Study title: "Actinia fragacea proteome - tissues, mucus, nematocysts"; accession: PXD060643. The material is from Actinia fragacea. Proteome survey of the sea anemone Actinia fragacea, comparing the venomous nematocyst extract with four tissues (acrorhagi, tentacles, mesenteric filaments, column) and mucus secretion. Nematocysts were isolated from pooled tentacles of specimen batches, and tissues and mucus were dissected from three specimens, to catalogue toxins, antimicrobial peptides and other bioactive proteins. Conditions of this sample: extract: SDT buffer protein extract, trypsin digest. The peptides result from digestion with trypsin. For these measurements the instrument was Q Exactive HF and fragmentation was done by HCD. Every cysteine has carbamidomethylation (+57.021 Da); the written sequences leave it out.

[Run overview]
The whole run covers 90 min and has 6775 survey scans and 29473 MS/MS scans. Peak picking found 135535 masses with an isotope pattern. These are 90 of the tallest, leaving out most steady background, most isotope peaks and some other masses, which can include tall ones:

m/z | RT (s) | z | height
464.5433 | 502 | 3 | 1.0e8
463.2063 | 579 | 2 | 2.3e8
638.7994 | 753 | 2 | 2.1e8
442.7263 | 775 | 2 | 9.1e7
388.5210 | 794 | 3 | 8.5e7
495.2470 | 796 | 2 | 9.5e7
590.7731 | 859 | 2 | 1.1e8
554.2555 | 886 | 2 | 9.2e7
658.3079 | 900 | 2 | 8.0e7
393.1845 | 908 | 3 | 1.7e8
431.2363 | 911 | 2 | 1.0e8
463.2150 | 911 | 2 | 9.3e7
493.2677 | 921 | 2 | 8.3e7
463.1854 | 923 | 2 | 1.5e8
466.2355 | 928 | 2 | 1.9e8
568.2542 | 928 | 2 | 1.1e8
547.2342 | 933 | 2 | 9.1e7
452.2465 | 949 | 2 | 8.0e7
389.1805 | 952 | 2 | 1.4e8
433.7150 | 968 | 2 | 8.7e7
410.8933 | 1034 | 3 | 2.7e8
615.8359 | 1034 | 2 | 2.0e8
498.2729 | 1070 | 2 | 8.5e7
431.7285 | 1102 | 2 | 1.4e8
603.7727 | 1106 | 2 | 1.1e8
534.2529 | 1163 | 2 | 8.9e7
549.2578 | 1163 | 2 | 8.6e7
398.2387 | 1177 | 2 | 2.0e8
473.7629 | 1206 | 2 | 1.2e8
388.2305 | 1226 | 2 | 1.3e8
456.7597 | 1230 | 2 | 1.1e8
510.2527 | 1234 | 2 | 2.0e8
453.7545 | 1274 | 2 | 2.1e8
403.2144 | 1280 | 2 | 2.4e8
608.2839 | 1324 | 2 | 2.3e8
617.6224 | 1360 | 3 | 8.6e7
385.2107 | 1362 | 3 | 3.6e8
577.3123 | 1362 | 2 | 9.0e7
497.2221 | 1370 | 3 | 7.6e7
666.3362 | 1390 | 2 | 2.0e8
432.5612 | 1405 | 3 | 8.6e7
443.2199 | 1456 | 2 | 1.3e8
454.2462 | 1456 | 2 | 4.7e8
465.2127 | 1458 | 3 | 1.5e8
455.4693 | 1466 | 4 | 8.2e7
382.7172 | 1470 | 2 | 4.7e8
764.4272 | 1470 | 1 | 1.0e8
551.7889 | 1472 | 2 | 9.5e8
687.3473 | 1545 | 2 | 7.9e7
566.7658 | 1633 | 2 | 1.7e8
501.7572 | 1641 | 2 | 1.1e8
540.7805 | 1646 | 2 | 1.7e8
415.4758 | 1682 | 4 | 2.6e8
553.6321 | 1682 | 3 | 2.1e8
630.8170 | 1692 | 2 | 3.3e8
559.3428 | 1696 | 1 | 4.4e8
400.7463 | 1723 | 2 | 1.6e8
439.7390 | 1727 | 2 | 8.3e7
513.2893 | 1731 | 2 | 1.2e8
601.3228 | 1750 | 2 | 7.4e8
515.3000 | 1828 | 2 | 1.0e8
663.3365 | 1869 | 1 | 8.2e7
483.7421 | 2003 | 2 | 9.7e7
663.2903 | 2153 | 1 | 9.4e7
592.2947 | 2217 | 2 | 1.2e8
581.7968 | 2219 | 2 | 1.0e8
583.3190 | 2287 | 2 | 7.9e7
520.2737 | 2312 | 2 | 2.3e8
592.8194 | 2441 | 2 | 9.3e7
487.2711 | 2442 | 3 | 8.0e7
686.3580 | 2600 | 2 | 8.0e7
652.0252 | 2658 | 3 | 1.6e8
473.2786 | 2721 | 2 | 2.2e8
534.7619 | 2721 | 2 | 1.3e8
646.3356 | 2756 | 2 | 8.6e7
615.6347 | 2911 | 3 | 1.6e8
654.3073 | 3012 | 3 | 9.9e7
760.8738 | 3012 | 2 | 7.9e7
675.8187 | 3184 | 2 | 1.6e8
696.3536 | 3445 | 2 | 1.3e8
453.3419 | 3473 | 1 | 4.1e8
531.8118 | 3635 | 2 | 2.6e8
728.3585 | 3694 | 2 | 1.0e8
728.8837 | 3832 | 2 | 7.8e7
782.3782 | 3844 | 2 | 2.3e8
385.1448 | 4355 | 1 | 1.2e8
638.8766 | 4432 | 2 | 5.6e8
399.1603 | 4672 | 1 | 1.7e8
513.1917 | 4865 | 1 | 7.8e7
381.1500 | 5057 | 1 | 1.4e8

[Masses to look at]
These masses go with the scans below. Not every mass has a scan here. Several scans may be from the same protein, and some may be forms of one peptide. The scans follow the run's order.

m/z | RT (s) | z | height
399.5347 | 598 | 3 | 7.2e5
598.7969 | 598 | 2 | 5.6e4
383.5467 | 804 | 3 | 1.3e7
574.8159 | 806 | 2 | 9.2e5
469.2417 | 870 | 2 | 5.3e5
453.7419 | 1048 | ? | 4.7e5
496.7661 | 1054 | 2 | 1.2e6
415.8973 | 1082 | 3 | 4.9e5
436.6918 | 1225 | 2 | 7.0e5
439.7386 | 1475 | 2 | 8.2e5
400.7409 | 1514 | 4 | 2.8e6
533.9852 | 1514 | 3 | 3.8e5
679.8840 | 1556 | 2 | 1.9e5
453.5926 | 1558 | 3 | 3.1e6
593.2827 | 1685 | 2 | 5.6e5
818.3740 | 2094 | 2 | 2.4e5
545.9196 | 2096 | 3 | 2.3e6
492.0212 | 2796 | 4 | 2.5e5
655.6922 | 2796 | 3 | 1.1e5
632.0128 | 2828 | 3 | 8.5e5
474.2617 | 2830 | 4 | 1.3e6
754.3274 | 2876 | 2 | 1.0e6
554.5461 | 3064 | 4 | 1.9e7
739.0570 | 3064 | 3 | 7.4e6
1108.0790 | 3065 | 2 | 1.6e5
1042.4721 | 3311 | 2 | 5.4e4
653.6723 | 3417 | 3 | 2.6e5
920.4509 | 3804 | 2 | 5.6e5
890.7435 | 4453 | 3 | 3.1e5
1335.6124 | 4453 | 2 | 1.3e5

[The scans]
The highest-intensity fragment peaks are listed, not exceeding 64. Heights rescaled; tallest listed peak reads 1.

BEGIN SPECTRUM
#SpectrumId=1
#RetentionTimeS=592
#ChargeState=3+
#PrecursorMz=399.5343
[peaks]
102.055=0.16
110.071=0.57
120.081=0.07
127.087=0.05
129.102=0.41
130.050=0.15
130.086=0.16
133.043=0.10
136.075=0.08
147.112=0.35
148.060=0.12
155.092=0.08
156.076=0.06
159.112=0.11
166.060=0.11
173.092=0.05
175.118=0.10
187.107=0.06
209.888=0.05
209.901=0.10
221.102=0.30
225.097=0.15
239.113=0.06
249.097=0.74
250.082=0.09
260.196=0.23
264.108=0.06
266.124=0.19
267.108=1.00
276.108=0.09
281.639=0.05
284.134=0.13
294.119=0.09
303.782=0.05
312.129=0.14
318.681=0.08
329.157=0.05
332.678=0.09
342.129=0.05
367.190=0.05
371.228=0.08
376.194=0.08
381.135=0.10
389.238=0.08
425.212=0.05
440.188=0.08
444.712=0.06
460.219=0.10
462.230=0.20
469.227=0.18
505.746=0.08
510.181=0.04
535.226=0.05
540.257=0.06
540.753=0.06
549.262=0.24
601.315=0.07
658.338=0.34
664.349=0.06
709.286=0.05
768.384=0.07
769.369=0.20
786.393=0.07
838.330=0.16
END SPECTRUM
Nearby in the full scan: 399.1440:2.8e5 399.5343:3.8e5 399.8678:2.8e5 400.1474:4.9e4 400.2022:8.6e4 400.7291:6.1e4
Ions assigned: y1 +K = 147.112, y2 +L = 260.196, y3 +E = 389.238, y5 +PD = 601.315, y6 +G = 658.338, y7 +Q = 786.393, y8^2 +H = 462.230, y9^2 +S = 505.746, y10^2 +S = 549.262, b2 +VS = 187.107, y1-H2O = 129.102, y1-NH3 = 130.086, y3-H2O = 371.228, y7-H2O = 768.384, y7-NH3 = 769.369, y10-H2O^2 = 540.257, y10-NH3^2 = 540.753, a2 = 159.112, SSH-H2O internal = 294.119, SSH internal = 312.129, PDE internal = 342.129, SSHQ internal = 440.188, Imm-E = 102.055, Imm-H = 110.071
Possible identities:
#1 VSSHQGPDELK (confidence 0.99)

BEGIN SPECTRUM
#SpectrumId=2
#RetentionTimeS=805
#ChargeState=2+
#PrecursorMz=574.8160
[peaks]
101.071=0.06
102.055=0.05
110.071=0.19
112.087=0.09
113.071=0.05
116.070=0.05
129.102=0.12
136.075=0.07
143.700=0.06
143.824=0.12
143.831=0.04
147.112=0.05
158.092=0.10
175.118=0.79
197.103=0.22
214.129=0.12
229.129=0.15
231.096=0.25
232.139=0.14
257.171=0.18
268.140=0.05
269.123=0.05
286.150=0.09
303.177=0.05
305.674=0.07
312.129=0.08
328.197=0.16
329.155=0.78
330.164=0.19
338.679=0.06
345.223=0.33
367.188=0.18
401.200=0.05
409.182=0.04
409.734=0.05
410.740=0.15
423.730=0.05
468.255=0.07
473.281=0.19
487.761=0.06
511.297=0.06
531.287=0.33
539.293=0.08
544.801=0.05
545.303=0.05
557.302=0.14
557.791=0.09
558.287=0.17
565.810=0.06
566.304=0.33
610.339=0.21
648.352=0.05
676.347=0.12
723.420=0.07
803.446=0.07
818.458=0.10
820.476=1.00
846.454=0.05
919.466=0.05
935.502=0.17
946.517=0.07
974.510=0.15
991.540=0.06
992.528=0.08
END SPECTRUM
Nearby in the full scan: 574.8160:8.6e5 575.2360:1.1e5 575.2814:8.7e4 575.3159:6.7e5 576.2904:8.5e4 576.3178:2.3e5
Ions assigned: y1 +R = 175.118, y2 +Q = 303.177, y4 +GI = 473.281, y5 +H = 610.339, y5^2 = 305.674, y6 +L = 723.420, y7 +P = 820.476, y7^2 = 410.740, y8 +D = 935.502, y8^2 = 468.255, b2 +GR = 214.129, b3 +D = 329.155, b5 +PL = 539.293, b6 +H = 676.347, b6^2 = 338.679, b7^2 +G = 367.188, b8 +I = 846.454, b8^2 = 423.730, b9 +Q = 974.510, b9^2 = 487.761, y1-NH3 = 158.092, y2-NH3 = 286.150, y7-NH3 = 803.446, b2-NH3 = 197.103, b3-NH3 = 312.129, b4-NH3 = 409.182, b6-NH3^2 = 330.164, a5 = 511.297, a6 = 648.352, a8 = 818.458, a9 = 946.517, p-H2O^2 = 565.810, p-NH3^2 = 566.304, Imm-Q = 101.071, Imm-H = 110.071, Imm-R-NH3 = 112.087
Possible identities:
#1 GRDPLHGIQR (confidence 0.99)

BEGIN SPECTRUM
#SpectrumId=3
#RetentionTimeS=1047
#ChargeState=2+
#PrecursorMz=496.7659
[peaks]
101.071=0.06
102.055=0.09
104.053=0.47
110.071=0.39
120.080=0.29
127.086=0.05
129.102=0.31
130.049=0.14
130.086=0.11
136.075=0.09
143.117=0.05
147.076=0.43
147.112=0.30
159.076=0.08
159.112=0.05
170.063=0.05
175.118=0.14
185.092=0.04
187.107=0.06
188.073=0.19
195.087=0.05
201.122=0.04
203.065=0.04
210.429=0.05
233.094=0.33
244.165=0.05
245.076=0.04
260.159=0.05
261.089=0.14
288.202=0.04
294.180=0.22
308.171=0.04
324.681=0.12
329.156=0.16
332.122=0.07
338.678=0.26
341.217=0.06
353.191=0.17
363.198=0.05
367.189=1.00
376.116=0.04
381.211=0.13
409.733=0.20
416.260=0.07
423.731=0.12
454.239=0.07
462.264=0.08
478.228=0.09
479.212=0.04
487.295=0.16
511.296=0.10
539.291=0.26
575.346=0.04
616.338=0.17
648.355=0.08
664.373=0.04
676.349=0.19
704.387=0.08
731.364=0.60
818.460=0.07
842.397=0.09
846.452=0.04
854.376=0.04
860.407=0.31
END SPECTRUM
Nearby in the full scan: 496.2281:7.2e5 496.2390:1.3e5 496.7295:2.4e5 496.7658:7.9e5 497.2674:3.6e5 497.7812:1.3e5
Against scan 2, this peptide measures about 156.10 Da lighter. The peaks in common include that scan's b3, b5, b6, b6^2, b7^2, b8 and b8^2. Shifted by that mass: that scan's y2 to 147.076 (y1 here), y5 to 454.239 (y4 here), y7 to 664.373 (y6 here).
Ions assigned: y1 +Q = 147.076, y2 +I = 260.159, y4 +HG = 454.239, y6 +PL = 664.373, b3 +GRD = 329.156, b5 +PL = 539.291, b6 +H = 676.349, b6^2 = 338.678, b7^2 +G = 367.189, b8 +I = 846.452, b8^2 = 423.731, y1-NH3 = 130.049, a5 = 511.296, a6 = 648.355, a8 = 818.460, LHG internal = 308.171, Imm-Q = 101.071, Imm-H = 110.071
Possible identities:
#1 GRDPLHGIQ (confidence 0.95)

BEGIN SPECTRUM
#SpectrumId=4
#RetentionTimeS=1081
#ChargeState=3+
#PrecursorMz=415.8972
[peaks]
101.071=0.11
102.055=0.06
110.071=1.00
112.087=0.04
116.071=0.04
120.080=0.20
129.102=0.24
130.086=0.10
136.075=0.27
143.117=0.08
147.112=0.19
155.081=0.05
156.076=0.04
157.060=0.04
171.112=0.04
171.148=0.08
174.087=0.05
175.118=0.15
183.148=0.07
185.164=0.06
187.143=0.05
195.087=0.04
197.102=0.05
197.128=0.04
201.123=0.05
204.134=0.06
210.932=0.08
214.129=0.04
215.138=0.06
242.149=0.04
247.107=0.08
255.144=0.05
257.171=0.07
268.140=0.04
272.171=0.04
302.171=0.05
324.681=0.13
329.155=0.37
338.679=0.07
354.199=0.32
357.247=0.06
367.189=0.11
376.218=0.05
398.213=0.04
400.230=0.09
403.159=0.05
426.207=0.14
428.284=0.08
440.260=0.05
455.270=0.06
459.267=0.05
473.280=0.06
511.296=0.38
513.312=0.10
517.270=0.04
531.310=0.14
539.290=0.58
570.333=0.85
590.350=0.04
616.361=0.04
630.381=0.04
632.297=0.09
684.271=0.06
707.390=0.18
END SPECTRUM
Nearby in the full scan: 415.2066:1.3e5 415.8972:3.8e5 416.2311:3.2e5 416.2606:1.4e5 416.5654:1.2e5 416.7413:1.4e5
Compared with scan 2, the neutral mass is about 97.05 Da heavier. Shared peaks include scan 2's b2, b3, b5, b6^2 and b7^2. Shifted by that mass, divided by the ion's charge: that scan's y1 to 272.171 (y2 here), y2 to 400.230 (y3 here), y4 to 570.333 (y5 here), y5 to 707.390 (y6 here), y5^2 to 354.199 (y6^2 here).
Ions assigned: y1 +P = 116.071, y2 +R = 272.171, y3 +Q = 400.230, y4 +I = 513.312, y5 +G = 570.333, y6 +H = 707.390, y6^2 = 354.199, y8^2 +PL = 459.267, b2 +GR = 214.129, b3 +D = 329.155, b4 +P = 426.207, b5 +L = 539.290, b6^2 +H = 338.679, b7^2 +G = 367.189, y2-NH3 = 255.144, b2-NH3 = 197.102, b3-H2O^2 = 156.076, a4 = 398.213, a5 = 511.296, GI-CO internal = 143.117, GI internal = 171.112, HG internal = 195.087, IQ internal = 242.149, GIQR internal = 455.270, Imm-Q = 101.071, Imm-H = 110.071, Imm-R-NH3 = 112.087
Possible identities:
#1 GRDPLHGIQRP (confidence 0.99)

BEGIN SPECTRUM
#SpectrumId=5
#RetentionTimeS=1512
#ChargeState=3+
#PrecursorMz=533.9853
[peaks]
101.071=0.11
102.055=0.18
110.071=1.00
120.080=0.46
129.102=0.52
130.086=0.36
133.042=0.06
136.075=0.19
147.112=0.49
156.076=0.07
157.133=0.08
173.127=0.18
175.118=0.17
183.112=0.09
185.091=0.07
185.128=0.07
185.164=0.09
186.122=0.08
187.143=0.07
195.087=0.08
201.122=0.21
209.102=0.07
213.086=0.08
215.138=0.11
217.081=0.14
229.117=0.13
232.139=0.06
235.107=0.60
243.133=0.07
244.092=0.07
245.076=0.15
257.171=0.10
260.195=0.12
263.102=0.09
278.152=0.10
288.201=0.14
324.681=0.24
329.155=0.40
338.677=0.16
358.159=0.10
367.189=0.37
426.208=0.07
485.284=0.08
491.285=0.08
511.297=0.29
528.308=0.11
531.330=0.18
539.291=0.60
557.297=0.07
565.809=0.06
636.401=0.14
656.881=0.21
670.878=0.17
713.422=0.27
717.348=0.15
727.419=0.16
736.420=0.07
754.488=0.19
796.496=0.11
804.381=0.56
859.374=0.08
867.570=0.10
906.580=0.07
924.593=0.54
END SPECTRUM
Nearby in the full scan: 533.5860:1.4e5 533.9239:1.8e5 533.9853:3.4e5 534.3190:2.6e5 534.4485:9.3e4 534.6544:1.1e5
Against scan 4, the neutral mass is about 354.26 Da heavier. Recurring here: that scan's b3, b4, b5, b6^2 and b7^2. Shifted by that mass, divided by the ion's charge: that scan's y3 to 754.488 (y6 here), y4 to 867.570 (y7 here), y5 to 924.593 (y8 here), y6^2 to 531.330 (y9^2 here), y8^2 to 636.401 (y11^2 here).
Ions assigned: y1 +K = 147.112, y2 +L = 260.195, y3^2 +L = 187.143, y6 +QRP = 754.488, y7 +I = 867.570, y8 +G = 924.593, y9^2 +H = 531.330, y11^2 +PL = 636.401, b3 +GRD = 329.155, b4 +P = 426.208, b5 +L = 539.291, b6^2 +H = 338.677, b7^2 +G = 367.189, b10^2 +IQR = 565.809, b12^2 +PL = 670.878, b13^2 +L = 727.419, y1-H2O = 129.102, y1-NH3 = 130.086, b3-H2O^2 = 156.076, b10-NH3^2 = 557.297, a5 = 511.297, p-NH3^3 = 528.308, DP-CO internal = 185.091, HG internal = 195.087, DP internal = 213.086, Imm-Q = 101.071, Imm-H = 110.071
Possible identities:
#1 GRDPLHGIQRPLLK (confidence 0.99)

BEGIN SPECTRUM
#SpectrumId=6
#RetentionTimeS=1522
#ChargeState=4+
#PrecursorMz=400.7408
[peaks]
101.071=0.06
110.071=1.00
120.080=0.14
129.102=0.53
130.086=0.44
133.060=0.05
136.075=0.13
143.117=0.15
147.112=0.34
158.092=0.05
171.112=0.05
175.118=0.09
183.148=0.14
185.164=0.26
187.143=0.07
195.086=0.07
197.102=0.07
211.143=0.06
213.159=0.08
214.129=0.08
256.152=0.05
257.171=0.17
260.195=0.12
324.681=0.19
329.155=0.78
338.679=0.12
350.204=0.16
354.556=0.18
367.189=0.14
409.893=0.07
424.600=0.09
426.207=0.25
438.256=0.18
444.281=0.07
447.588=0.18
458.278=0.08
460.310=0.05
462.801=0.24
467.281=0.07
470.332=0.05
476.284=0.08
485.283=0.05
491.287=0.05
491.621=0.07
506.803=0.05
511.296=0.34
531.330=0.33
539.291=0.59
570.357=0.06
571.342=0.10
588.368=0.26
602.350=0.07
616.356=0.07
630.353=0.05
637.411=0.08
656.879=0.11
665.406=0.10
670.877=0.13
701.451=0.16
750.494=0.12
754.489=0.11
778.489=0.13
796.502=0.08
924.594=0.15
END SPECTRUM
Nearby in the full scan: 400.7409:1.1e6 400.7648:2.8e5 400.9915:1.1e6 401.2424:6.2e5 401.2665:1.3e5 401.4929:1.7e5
Same neutral mass as scan 5, in a different charge state and at about the same time. Recurring here: scan 5's b7^2, b12^2, y1, y2, y3^2, y6, y8 and y9^2.
Ions assigned: y1 +K = 147.112, y2 +L = 260.195, y3^2 +L = 187.143, y4 +P = 470.332, y6 +QR = 754.489, y8 +GI = 924.594, y8^2 = 462.801, y9^2 +H = 531.330, y9^3 = 354.556, y11^3 +PL = 424.600, b2 +GR = 214.129, b3 +D = 329.155, b4 +P = 426.207, b5 +L = 539.291, b6^2 +H = 338.679, b7^2 +G = 367.189, b11^3 = 409.893, b12^2 +L = 670.877, b12^3 = 447.588, b13^3 +L = 485.283, y1-H2O = 129.102, y1-NH3 = 130.086, b2-NH3 = 197.102, a5 = 511.296, GI-CO internal = 143.117, GI internal = 171.112, PL-CO internal = 183.148, HG internal = 195.086, PL internal = 211.143, Imm-Q = 101.071, Imm-H = 110.071
Possible identities:
#1 GRDPLHGIQRPLLK (confidence 0.99)

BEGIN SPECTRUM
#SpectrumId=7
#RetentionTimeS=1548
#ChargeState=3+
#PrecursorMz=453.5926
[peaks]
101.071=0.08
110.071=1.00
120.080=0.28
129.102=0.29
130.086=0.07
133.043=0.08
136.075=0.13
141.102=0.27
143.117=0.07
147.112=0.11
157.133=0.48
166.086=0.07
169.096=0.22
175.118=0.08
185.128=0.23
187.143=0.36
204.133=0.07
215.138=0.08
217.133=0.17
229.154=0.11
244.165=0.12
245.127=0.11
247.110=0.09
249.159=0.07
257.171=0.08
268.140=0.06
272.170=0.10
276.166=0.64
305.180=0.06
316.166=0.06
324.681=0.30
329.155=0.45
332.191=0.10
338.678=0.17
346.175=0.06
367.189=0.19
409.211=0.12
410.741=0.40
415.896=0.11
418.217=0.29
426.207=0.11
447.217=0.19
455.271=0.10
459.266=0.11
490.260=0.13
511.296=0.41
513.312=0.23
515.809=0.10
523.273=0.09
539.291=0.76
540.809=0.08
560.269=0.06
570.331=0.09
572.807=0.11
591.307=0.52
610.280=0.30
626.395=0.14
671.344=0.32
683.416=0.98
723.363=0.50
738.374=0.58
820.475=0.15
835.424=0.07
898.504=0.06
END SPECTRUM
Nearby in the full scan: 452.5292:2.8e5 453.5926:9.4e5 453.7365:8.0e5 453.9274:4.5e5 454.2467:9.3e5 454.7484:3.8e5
Against scan 4, this peptide measures about 113.09 Da heavier. Shared peaks include that scan's b3, b4, b5, b6^2 and b7^2. Moved by the same mass: that scan's y1 to 229.154 (y2 here), y3 to 513.312 (y4 here), y4 to 626.395 (y5 here), y5 to 683.416 (y6 here), y6 to 820.475 (y7 here).
Ions assigned: y2 +PL = 229.154, y4 +QR = 513.312, y5 +I = 626.395, y6 +G = 683.416, y7 +H = 820.475, y7^2 = 410.741, y9^2 +PL = 515.809, b3 +GRD = 329.155, b4 +P = 426.207, b5 +L = 539.291, b6^2 +H = 338.678, b7^2 +G = 367.189, a5 = 511.296, GIQR internal = 455.271, Imm-Q = 101.071, Imm-H = 110.071
Possible identities:
#1 GRDPLHGIQRPL (confidence 0.99)

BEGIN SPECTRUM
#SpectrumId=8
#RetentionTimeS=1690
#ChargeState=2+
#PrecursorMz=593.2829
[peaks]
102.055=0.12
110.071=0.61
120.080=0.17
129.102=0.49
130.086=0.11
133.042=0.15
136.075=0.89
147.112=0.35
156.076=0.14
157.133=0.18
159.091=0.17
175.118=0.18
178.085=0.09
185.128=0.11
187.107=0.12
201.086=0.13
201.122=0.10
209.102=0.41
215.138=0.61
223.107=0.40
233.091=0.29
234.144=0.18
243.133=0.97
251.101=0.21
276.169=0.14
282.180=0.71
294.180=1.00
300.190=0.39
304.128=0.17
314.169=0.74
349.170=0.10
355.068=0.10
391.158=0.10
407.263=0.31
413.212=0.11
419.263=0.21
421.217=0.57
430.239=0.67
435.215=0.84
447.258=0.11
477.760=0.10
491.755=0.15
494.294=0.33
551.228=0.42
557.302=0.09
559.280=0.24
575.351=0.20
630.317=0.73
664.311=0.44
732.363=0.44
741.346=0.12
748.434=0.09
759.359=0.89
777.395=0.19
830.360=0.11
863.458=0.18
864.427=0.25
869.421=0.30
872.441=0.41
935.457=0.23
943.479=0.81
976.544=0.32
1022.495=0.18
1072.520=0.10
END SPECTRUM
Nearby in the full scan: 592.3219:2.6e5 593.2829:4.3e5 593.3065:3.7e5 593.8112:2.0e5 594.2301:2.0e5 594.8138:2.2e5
Ions assigned: y1 +K = 147.112, y2 +S = 234.144, y3 +D = 349.170, y5 +SD = 551.228, y6 +I = 664.311, y7 +I = 777.395, y8 +S = 864.427, y9 +A = 935.457, y10 +S = 1022.495, b2 +YS = 251.101, y1-H2O = 129.102, y1-NH3 = 130.086, b2-H2O = 233.091, b3-H2O = 304.128, b4-H2O = 391.158, a2 = 223.107, Imm-Y = 136.075
Possible identities:
#1 YSASIISDDSK (confidence 0.99)

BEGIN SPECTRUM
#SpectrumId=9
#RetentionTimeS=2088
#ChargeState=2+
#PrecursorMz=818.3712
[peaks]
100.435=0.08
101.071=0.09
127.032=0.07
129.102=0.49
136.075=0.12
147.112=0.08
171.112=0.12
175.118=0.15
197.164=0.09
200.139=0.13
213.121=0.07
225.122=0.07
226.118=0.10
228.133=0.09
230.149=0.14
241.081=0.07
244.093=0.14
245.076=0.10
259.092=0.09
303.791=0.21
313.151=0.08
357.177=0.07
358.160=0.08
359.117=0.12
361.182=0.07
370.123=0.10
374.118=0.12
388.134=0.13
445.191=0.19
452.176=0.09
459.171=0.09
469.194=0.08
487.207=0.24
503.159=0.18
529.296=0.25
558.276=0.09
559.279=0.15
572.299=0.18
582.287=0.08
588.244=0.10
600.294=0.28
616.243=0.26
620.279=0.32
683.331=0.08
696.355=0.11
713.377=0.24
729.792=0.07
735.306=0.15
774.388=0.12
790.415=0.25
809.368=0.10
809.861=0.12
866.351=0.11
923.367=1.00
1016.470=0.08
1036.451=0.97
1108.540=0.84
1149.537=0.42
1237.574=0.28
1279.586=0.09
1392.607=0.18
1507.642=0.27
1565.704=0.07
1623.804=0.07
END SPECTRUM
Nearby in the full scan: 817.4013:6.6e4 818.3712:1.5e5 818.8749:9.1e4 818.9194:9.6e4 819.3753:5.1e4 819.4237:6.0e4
Ions assigned: y1 +R = 175.118, y3 +GE = 361.182, y5 +VC = 620.279, y6 +D = 735.306, y7 +M = 866.351, y8 +G = 923.367, y9 +I = 1036.451, y10 +I = 1149.537, y12 +NE = 1392.607, y13 +D = 1507.642, b4 = 487.207, b5 +I = 600.294, b6 +I = 713.377, b9 +GMD = 1016.470, b10^2 +V = 558.276, b2-H2O = 226.118, b5-H2O = 582.287, b6-NH3 = 696.355, a5 = 572.299, p-H2O^2 = 809.368, p-NH3^2 = 809.861, IG internal = 171.112, NE internal = 244.093, NEI internal = 357.177, DNE internal = 359.117
Possible identities:
#1 KDNEIIGMDVCGER (confidence 0.99)

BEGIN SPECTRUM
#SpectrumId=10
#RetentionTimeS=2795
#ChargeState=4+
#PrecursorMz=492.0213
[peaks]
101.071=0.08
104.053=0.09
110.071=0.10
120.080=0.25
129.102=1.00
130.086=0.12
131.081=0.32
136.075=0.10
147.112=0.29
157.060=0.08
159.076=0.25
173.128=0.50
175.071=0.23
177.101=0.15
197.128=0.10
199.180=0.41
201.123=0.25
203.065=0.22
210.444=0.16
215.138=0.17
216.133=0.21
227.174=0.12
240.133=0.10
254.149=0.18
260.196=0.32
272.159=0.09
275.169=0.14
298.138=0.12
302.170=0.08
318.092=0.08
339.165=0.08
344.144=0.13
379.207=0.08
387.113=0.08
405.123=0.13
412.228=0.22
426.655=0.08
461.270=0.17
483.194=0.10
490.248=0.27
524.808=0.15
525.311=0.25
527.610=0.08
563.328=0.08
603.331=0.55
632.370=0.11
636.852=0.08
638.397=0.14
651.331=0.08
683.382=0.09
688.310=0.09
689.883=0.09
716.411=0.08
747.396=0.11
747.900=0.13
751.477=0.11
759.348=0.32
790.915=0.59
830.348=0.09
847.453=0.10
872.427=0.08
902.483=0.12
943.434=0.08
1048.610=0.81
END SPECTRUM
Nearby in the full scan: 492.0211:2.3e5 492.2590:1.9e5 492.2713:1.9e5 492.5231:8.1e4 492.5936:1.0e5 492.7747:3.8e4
Ions assigned: y1 +K = 147.112, y3 +GA = 275.169, y4 +H = 412.228, y5 +L = 525.311, y6 +L = 638.397, y7 +L = 751.477, y10 +PAE = 1048.610, y10^2 = 524.808, y12^2 +SK = 632.370, y13^2 +D = 689.883, y14^2 +D = 747.396, y15^2 +S = 790.915, y15^3 = 527.610, y16^2 +I = 847.453, b2 +AS = 159.076, b3 +I = 272.159, y1-H2O = 129.102, y1-NH3 = 130.086, y2-NH3 = 201.123, b3-H2O = 254.149, a2 = 131.081, PAE internal = 298.138, SDD internal = 318.092, LHGA internal = 379.207, SDDS internal = 405.123, Imm-H = 110.071, y14^2 13C = 747.900
Possible identities:
#1 ASIISDDSKPAELLLHGAK (confidence 0.99)

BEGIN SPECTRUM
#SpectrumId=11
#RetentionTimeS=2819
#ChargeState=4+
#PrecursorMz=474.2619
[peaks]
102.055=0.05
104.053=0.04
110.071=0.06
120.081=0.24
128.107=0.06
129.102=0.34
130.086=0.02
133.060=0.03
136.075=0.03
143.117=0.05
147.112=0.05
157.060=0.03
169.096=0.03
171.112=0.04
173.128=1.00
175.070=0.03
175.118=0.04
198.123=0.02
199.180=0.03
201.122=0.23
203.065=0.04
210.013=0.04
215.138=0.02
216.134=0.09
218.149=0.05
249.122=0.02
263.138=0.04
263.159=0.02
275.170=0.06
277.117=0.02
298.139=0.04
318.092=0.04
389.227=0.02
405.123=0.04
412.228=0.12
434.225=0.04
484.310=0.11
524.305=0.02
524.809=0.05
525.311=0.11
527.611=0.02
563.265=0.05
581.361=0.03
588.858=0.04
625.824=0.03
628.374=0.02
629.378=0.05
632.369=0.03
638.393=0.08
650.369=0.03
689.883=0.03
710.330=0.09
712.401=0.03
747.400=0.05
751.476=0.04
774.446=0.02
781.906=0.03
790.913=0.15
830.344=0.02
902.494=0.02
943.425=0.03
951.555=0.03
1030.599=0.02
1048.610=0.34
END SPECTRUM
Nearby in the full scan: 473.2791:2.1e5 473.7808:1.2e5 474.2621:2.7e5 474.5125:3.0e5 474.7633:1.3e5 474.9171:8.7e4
Against scan 10, the neutral mass is about 71.04 Da lighter. The peaks in common include that scan's y7, y10, y10^2, y12^2, y13^2, y14^2, y15^2 and y15^3. Moved by the same mass: scan 10's b3 to 201.122 (b2 here).
Ions assigned: y1 +K = 147.112, y2 +A = 218.149, y3 +G = 275.170, y4 +H = 412.228, y5 +L = 525.311, y5^2 = 263.159, y6 +L = 638.393, y7 +L = 751.476, y9 +AE = 951.555, y10 +P = 1048.610, y10^2 = 524.809, y11^2 +K = 588.858, y12^2 +S = 632.369, y13^2 +D = 689.883, y14^2 +D = 747.400, y15^2 +S = 790.913, y15^3 = 527.611, b2 +SI = 201.122, y1-H2O = 129.102, y1-NH3 = 130.086, y10-H2O = 1030.599, y15-H2O^2 = 781.906, a2 = 173.128, PA internal = 169.096, SD-CO internal = 175.070, SK-H2O internal = 198.123, SD internal = 203.065, SK internal = 216.134, PAE internal = 298.139, SDD internal = 318.092, SDDS internal = 405.123, PAELL internal = 524.305, Imm-E = 102.055, Imm-H = 110.071
Possible identities:
#1 SIISDDSKPAELLLHGAK (confidence 0.99)

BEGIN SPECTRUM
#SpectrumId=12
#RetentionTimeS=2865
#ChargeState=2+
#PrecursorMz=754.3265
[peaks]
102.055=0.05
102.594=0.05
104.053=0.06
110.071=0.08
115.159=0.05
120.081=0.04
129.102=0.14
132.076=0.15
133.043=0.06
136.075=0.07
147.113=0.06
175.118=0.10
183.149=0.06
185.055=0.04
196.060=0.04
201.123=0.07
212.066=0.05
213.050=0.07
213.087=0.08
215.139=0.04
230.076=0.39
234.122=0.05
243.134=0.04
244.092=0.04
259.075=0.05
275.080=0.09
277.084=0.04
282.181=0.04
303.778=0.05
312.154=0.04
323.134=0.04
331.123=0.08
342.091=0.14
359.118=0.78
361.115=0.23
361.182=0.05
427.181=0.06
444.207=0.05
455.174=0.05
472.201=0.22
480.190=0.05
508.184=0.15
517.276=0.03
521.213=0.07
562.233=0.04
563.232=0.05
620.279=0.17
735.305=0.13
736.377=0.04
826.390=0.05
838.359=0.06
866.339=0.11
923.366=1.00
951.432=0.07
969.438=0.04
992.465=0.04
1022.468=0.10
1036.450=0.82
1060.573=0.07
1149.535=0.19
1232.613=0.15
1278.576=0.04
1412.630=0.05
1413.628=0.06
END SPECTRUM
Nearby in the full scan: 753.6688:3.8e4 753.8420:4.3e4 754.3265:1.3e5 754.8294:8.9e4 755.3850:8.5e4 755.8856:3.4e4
Relative to scan 9, the neutral mass is about 128.09 Da lighter. Shared peaks include that scan's y1, y3, y5, y6, y7, y8, y9 and y10. Moved by the same mass: scan 9's b4 to 359.118 (b3 here), b5 to 472.201 (b4 here).
Ions assigned: y1 +R = 175.118, y3 +GE = 361.182, y4 +C = 521.213, y5 +V = 620.279, y6 +D = 735.305, y7 +M = 866.339, y8 +G = 923.366, y9 +I = 1036.450, y10 +I = 1149.535, y11 +E = 1278.576, b2 +DN = 230.076, b3 +E = 359.118, b4 +I = 472.201, b2-H2O = 212.066, b2-NH3 = 213.050, b3-NH3 = 342.091, b4-NH3 = 455.174, b9-H2O = 969.438, a3 = 331.123, a4 = 444.207, EI-CO internal = 215.139, EI internal = 243.134, NE internal = 244.092, Imm-E = 102.055, Imm-M = 104.053, Imm-C(cam) = 133.043
Possible identities:
#1 DNEIIGMDVCGER (confidence 0.99)

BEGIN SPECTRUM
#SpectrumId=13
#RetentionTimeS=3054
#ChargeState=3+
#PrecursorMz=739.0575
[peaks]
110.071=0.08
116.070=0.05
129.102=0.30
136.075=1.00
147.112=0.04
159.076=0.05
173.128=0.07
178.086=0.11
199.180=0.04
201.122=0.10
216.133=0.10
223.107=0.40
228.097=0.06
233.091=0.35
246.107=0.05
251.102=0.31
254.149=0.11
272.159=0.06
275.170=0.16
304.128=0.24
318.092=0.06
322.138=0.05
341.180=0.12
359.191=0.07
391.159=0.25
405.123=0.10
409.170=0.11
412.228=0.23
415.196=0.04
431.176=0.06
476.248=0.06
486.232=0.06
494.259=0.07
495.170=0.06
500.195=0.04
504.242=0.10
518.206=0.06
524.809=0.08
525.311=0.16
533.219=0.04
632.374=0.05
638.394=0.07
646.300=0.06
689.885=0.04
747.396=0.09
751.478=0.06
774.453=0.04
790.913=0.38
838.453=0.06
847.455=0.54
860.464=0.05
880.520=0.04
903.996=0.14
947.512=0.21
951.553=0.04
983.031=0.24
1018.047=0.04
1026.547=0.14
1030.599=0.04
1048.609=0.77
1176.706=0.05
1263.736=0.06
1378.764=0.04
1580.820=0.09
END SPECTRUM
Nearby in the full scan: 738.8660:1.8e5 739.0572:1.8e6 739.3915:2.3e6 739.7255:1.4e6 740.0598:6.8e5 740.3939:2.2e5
Compared with scan 10, the neutral mass is about 250.09 Da heavier. Shared peaks include that scan's y7, y10, y10^2, y12^2, y13^2, y14^2, y15^2 and y16^2. Shifted by that mass: scan 10's b2 to 409.170 (b4 here).
Ions assigned: y1 +K = 147.112, y3 +GA = 275.170, y4 +H = 412.228, y5 +L = 525.311, y6 +L = 638.394, y7 +L = 751.478, y8 +E = 880.520, y9 +A = 951.553, y10 +P = 1048.609, y10^2 = 524.809, y11 +K = 1176.706, y12 +S = 1263.736, y12^2 = 632.374, y13 +D = 1378.764, y13^2 = 689.885, y14^2 +D = 747.396, y15 +S = 1580.820, y15^2 = 790.913, y16^2 +I = 847.455, y17^2 +I = 903.996, y18^2 +S = 947.512, y19^2 +A = 983.031, y20^2 +S = 1026.547, b2 +YS = 251.102, b3 +A = 322.138, b4 +S = 409.170, y1-H2O = 129.102, y2-NH3 = 201.122, y10-H2O = 1030.599, y16-H2O^2 = 838.453, b2-H2O = 233.091, b3-H2O = 304.128, b4-H2O = 391.159, b5-H2O = 504.242, a2 = 223.107, SA internal = 159.076, SK internal = 216.133, SAS-H2O internal = 228.097, SAS internal = 246.107, ASI-H2O internal = 254.149, ASI internal = 272.159, SDD internal = 318.092, SASI internal = 359.191, SDDS internal = 405.123, ISDD internal = 431.176, Imm-H = 110.071, Imm-Y = 136.075
Possible identities:
#1 YSASIISDDSKPAELLLHGAK (confidence 0.99)

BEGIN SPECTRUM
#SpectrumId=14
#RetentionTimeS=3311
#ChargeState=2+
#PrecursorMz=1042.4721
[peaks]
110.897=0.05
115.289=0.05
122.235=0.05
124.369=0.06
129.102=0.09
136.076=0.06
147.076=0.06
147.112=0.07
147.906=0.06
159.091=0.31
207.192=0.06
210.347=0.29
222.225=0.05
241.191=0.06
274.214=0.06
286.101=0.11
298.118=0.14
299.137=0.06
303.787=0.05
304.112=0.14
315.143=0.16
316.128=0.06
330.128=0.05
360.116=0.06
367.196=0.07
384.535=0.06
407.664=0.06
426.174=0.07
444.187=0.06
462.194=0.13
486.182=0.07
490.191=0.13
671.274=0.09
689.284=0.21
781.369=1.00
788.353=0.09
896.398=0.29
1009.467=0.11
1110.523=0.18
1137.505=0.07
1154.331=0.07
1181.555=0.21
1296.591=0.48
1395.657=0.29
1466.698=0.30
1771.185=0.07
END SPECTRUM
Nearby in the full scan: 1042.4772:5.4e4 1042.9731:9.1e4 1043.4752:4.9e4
Ions assigned: y1 +K = 147.112, y3 +GY = 367.196, y7 = 781.369, y8 +D = 896.398, y10 +TI = 1110.523, y11 +A = 1181.555, y12 +D = 1296.591, y13 +V = 1395.657, y14 +A = 1466.698, b3 +SSE = 304.112, b4 +W = 490.191, b6 +QA = 689.284, b7 +V = 788.353, y1-H2O = 129.102, b3-H2O = 286.101, b6-H2O = 671.274, a2 = 147.076, a4 = 462.194, EW-H2O internal = 298.118, WQ internal = 315.143, EW internal = 316.128, EWQ-H2O internal = 426.174, EWQ internal = 444.187, Imm-Y = 136.076, Imm-W = 159.091
Possible identities:
#1 SSEWQAVDATIDPTSEGYK (confidence 0.99)

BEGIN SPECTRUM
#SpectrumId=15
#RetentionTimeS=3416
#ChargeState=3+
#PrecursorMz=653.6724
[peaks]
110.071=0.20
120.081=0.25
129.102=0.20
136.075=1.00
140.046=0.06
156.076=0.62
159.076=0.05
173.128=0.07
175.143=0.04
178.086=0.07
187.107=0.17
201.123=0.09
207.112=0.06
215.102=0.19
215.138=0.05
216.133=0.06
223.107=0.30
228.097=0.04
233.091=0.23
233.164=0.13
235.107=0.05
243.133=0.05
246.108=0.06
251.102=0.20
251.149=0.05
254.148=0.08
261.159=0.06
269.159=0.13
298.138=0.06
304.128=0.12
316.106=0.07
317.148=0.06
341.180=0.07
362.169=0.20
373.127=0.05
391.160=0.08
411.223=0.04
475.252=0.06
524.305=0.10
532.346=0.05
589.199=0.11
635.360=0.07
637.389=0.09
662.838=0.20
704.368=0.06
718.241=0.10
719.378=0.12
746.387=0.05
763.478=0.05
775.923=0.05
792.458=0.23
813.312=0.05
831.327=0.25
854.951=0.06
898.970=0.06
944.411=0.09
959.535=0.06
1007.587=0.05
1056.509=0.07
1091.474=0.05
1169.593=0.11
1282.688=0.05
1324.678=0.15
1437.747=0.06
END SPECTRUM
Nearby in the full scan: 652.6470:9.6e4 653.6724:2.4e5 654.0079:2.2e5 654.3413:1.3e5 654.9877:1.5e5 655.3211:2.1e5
Relative to scan 13, the neutral mass is about 256.16 Da lighter. Recurring here: that scan's b2. Shifted by that mass: scan 13's y4 to 156.076 (y1 here), y5 to 269.159 (y2 here), y10 to 792.458 (y7 here), y12 to 1007.587 (y9 here), y15 to 1324.678 (y12 here).
Ions assigned: y1 +H = 156.076, y2 +L = 269.159, y7 = 792.458, y9 +SK = 1007.587, y12 +SDD = 1324.678, y12^2 = 662.838, y13 +I = 1437.747, y13^2 = 719.378, y14^2 +I = 775.923, y16^2 +AS = 854.951, b2 +YS = 251.102, y2-H2O = 251.149, b2-H2O = 233.091, b3-H2O = 304.128, b4-H2O = 391.160, a2 = 223.107, SA internal = 159.076, SI-CO internal = 173.128, SI internal = 201.123, EL-CO internal = 215.138, SK internal = 216.133, SAS-H2O internal = 228.097, EL internal = 243.133, SAS internal = 246.108, PAE internal = 298.138, PAEL internal = 411.223, PAELL internal = 524.305, PAELLL internal = 637.389, Imm-H = 110.071, Imm-Y = 136.075
Possible identities:
#1 YSASIISDDSKPAELLLH (confidence 0.90)

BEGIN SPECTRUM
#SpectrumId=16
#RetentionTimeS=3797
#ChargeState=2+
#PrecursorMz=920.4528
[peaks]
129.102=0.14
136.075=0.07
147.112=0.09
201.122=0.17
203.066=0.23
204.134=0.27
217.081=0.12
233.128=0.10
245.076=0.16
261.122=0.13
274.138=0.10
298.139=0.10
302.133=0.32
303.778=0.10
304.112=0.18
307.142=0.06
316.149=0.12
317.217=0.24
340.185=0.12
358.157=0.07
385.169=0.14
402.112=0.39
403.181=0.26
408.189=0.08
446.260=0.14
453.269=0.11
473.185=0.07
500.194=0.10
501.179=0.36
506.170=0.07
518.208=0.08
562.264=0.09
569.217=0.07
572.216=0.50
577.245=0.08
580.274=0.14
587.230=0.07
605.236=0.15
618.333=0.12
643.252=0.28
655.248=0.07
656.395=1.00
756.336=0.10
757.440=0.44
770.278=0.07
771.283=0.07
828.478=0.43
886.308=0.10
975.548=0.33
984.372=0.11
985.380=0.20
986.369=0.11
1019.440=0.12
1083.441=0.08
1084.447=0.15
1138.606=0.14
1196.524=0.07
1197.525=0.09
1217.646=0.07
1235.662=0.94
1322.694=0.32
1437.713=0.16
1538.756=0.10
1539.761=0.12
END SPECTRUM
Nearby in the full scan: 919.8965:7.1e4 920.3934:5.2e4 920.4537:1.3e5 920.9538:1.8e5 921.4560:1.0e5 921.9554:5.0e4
Ions assigned: -
Possible identities: no confident match

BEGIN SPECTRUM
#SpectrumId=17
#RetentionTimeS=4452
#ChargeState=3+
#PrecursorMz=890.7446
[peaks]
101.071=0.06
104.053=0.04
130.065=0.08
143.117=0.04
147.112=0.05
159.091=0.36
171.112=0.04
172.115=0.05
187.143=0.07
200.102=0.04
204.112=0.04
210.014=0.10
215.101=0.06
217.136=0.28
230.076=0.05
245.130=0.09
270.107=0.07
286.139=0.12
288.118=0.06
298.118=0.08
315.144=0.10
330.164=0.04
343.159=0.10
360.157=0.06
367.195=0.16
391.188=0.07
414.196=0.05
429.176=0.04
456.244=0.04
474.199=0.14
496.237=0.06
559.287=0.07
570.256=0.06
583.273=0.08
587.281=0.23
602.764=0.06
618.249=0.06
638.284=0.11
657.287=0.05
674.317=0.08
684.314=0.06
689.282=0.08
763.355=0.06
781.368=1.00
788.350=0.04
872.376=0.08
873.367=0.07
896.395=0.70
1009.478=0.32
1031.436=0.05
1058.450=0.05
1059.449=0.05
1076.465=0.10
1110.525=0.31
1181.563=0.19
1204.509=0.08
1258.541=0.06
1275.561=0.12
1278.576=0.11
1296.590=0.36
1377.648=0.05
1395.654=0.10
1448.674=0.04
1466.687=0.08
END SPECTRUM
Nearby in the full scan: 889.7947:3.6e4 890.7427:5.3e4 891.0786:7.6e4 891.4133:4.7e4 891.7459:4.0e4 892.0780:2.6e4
Against scan 14, this peptide measures about 586.28 Da heavier. Recurring here: that scan's y3, y7, y8, y10, y11, y12, y13 and y14. Shifted by that mass: that scan's b4 to 1076.465 (b9 here), b6 to 1275.561 (b11 here).
Ions assigned: y1 +K = 147.112, y3 +GY = 367.195, y4 +E = 496.237, y5 +S = 583.273, y6 +T = 684.314, y7 +P = 781.368, y7^2 = 391.188, y8 +D = 896.395, y9 +I = 1009.478, y10 +T = 1110.525, y11 +A = 1181.563, y12 +D = 1296.590, y13 +V = 1395.654, y14 +A = 1466.687, b2 +MI = 245.130, b3 +D = 360.157, b4 +N = 474.199, b5 +L = 587.281, b6 +S = 674.317, b9 +SEW = 1076.465, b11 +QA = 1275.561, y7-H2O = 763.355, y12-H2O = 1278.576, y13-H2O = 1377.648, y14-H2O = 1448.674, b5-NH3 = 570.256, b6-NH3 = 657.287, b8-H2O = 872.376, b8-NH3 = 873.367, b9-H2O = 1058.450, b11-NH3 = 1258.541, a2 = 217.136, a5 = 559.287, AV-CO internal = 143.117, AV internal = 171.112, QA internal = 200.102, VD internal = 215.101, DN internal = 230.076, DAT-H2O internal = 270.107, AVD internal = 286.139, DAT internal = 288.118, WQ internal = 315.144, TID internal = 330.164, IDN internal = 343.159, QAVD internal = 414.196, IDNL internal = 456.244, Imm-Q = 101.071, Imm-M = 104.053, Imm-W = 159.091, b9-H2O 13C = 1059.449
Possible identities:
#1 MIDNLSSEWQAVDATIDPTSEGYK (confidence 0.99)

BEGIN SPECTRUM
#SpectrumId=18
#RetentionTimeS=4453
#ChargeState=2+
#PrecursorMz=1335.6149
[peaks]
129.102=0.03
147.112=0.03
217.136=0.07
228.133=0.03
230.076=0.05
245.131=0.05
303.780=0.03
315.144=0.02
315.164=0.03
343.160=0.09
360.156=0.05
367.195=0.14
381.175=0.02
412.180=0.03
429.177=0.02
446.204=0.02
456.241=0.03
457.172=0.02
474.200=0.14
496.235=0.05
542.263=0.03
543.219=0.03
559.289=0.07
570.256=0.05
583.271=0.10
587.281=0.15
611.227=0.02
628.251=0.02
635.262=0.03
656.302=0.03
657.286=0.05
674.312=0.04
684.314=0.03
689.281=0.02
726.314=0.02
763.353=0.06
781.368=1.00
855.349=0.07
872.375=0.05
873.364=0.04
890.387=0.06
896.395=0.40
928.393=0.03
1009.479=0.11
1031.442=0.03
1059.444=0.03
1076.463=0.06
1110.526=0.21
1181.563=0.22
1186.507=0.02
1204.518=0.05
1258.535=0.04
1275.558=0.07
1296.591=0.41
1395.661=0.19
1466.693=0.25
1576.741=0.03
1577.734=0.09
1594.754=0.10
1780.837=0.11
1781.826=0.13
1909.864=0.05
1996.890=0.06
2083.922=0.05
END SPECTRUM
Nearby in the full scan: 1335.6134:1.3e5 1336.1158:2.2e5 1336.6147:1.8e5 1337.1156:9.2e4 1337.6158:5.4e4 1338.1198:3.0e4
Same neutral mass as scan 17, at another charge and at about the same time. Recurring here: scan 17's y7, y8, y9, y10, y11, y12, y13 and y14.
Ions assigned: y1 +K = 147.112, y3 +GY = 367.195, y4 +E = 496.235, y5 +S = 583.271, y6 +T = 684.314, y7 +P = 781.368, y8 +D = 896.395, y9 +I = 1009.479, y10 +T = 1110.526, y11 +A = 1181.563, y12 +D = 1296.591, y13 +V = 1395.661, y14 +A = 1466.693, y15 +Q = 1594.754, y16 +W = 1780.837, y17 +E = 1909.864, y18 +S = 1996.890, y19 +S = 2083.922, b2 +MI = 245.131, b3 +D = 360.156, b4 +N = 474.200, b5 +L = 587.281, b6 +S = 674.312, b8 +SE = 890.387, b9 +W = 1076.463, b10 +Q = 1204.518, b11 +A = 1275.558, y1-H2O = 129.102, y7-H2O = 763.353, y15-H2O = 1576.741, y15-NH3 = 1577.734, b4-NH3 = 457.172, b5-NH3 = 570.256, b6-H2O = 656.302, b6-NH3 = 657.286, b8-H2O = 872.375, b8-NH3 = 873.364, b9-NH3 = 1059.444, b10-H2O = 1186.507, b11-NH3 = 1258.535, a2 = 217.136, a4 = 446.204, a5 = 559.289, NL internal = 228.133, DN internal = 230.076, WQ internal = 315.144, NLS internal = 315.164, IDN internal = 343.160, IDNL internal = 456.241, PTSEGY internal = 635.262, y16 13C = 1781.826
Possible identities:
#1 MIDNLSSEWQAVDATIDPTSEGYK (confidence 0.99)

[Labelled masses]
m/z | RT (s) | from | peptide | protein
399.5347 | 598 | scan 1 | VSSHQGPDELK | Malate dehydrogenase (A0A6P8H4G2)
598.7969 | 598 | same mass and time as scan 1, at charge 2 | VSSHQGPDELK | Malate dehydrogenase (A0A6P8H4G2)
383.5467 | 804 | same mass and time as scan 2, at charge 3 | GRDPLHGIQR | Uncharacterized protein LOC116296656 (A0A6P8I6C6)
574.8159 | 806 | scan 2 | GRDPLHGIQR | Uncharacterized protein LOC116296656 (A0A6P8I6C6)
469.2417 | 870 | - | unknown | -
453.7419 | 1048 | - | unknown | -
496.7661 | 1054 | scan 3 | GRDPLHGIQ | Uncharacterized protein LOC116296656 (A0A6P8I6C6)
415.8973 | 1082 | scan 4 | GRDPLHGIQRP | Uncharacterized protein LOC116296656 (A0A6P8I6C6)
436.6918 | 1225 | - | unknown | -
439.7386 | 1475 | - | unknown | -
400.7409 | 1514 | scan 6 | GRDPLHGIQRPLLK | Uncharacterized protein LOC116296656 (A0A6P8I6C6)
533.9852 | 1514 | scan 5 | GRDPLHGIQRPLLK | Uncharacterized protein LOC116296656 (A0A6P8I6C6)
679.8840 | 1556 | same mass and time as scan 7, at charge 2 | GRDPLHGIQRPL | Uncharacterized protein LOC116296656 (A0A6P8I6C6)
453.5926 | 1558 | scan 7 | GRDPLHGIQRPL | Uncharacterized protein LOC116296656 (A0A6P8I6C6)
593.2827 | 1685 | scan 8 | YSASIISDDSK | Uncharacterized protein LOC116296656 (A0A6P8I6C6)
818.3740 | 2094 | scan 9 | KDNEIIGMDVCGER | Uncharacterized protein LOC116296656 (A0A6P8I6C6)
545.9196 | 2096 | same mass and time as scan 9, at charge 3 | KDNEIIGMDVCGER | Uncharacterized protein LOC116296656 (A0A6P8I6C6)
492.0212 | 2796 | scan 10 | ASIISDDSKPAELLLHGAK | Uncharacterized protein LOC116296656 (A0A6P8I6C6)
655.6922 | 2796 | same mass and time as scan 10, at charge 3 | ASIISDDSKPAELLLHGAK | Uncharacterized protein LOC116296656 (A0A6P8I6C6)
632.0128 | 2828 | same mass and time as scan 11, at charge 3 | SIISDDSKPAELLLHGAK | Uncharacterized protein LOC116296656 (A0A6P8I6C6)
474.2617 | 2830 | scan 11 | SIISDDSKPAELLLHGAK | Uncharacterized protein LOC116296656 (A0A6P8I6C6)
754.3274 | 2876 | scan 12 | DNEIIGMDVCGER | Uncharacterized protein LOC116296656 (A0A6P8I6C6)
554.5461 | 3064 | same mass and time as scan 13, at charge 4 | YSASIISDDSKPAELLLHGAK | Uncharacterized protein LOC116296656 (A0A6P8I6C6)
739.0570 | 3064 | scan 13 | YSASIISDDSKPAELLLHGAK | Uncharacterized protein LOC116296656 (A0A6P8I6C6)
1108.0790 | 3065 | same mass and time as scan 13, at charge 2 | YSASIISDDSKPAELLLHGAK | Uncharacterized protein LOC116296656 (A0A6P8I6C6)
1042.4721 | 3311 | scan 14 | SSEWQAVDATIDPTSEGYK | Uncharacterized protein LOC116296656 (A0A6P8I6C6)
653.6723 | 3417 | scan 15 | YSASIISDDSKPAELLLH | Uncharacterized protein LOC116296656 (A0A6P8I6C6)
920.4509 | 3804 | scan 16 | unknown | -
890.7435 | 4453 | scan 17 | MIDNLSSEWQAVDATIDPTSEGYK | Uncharacterized protein LOC116296656 (A0A6P8I6C6)
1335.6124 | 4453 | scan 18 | MIDNLSSEWQAVDATIDPTSEGYK | Uncharacterized protein LOC116296656 (A0A6P8I6C6)

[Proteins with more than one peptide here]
- Scans 2, 3, 4, 5, 6, 7, 8, 9, 10, 11, 12, 13, 14, 15, 17 and 18: 14 peptides of Uncharacterized protein LOC116296656 (LOC116296656, A0A6P8I6C6, Actinia tenebrosa). These scans cover residues 19-42, 61-95 and 97-110 of its 115 residues.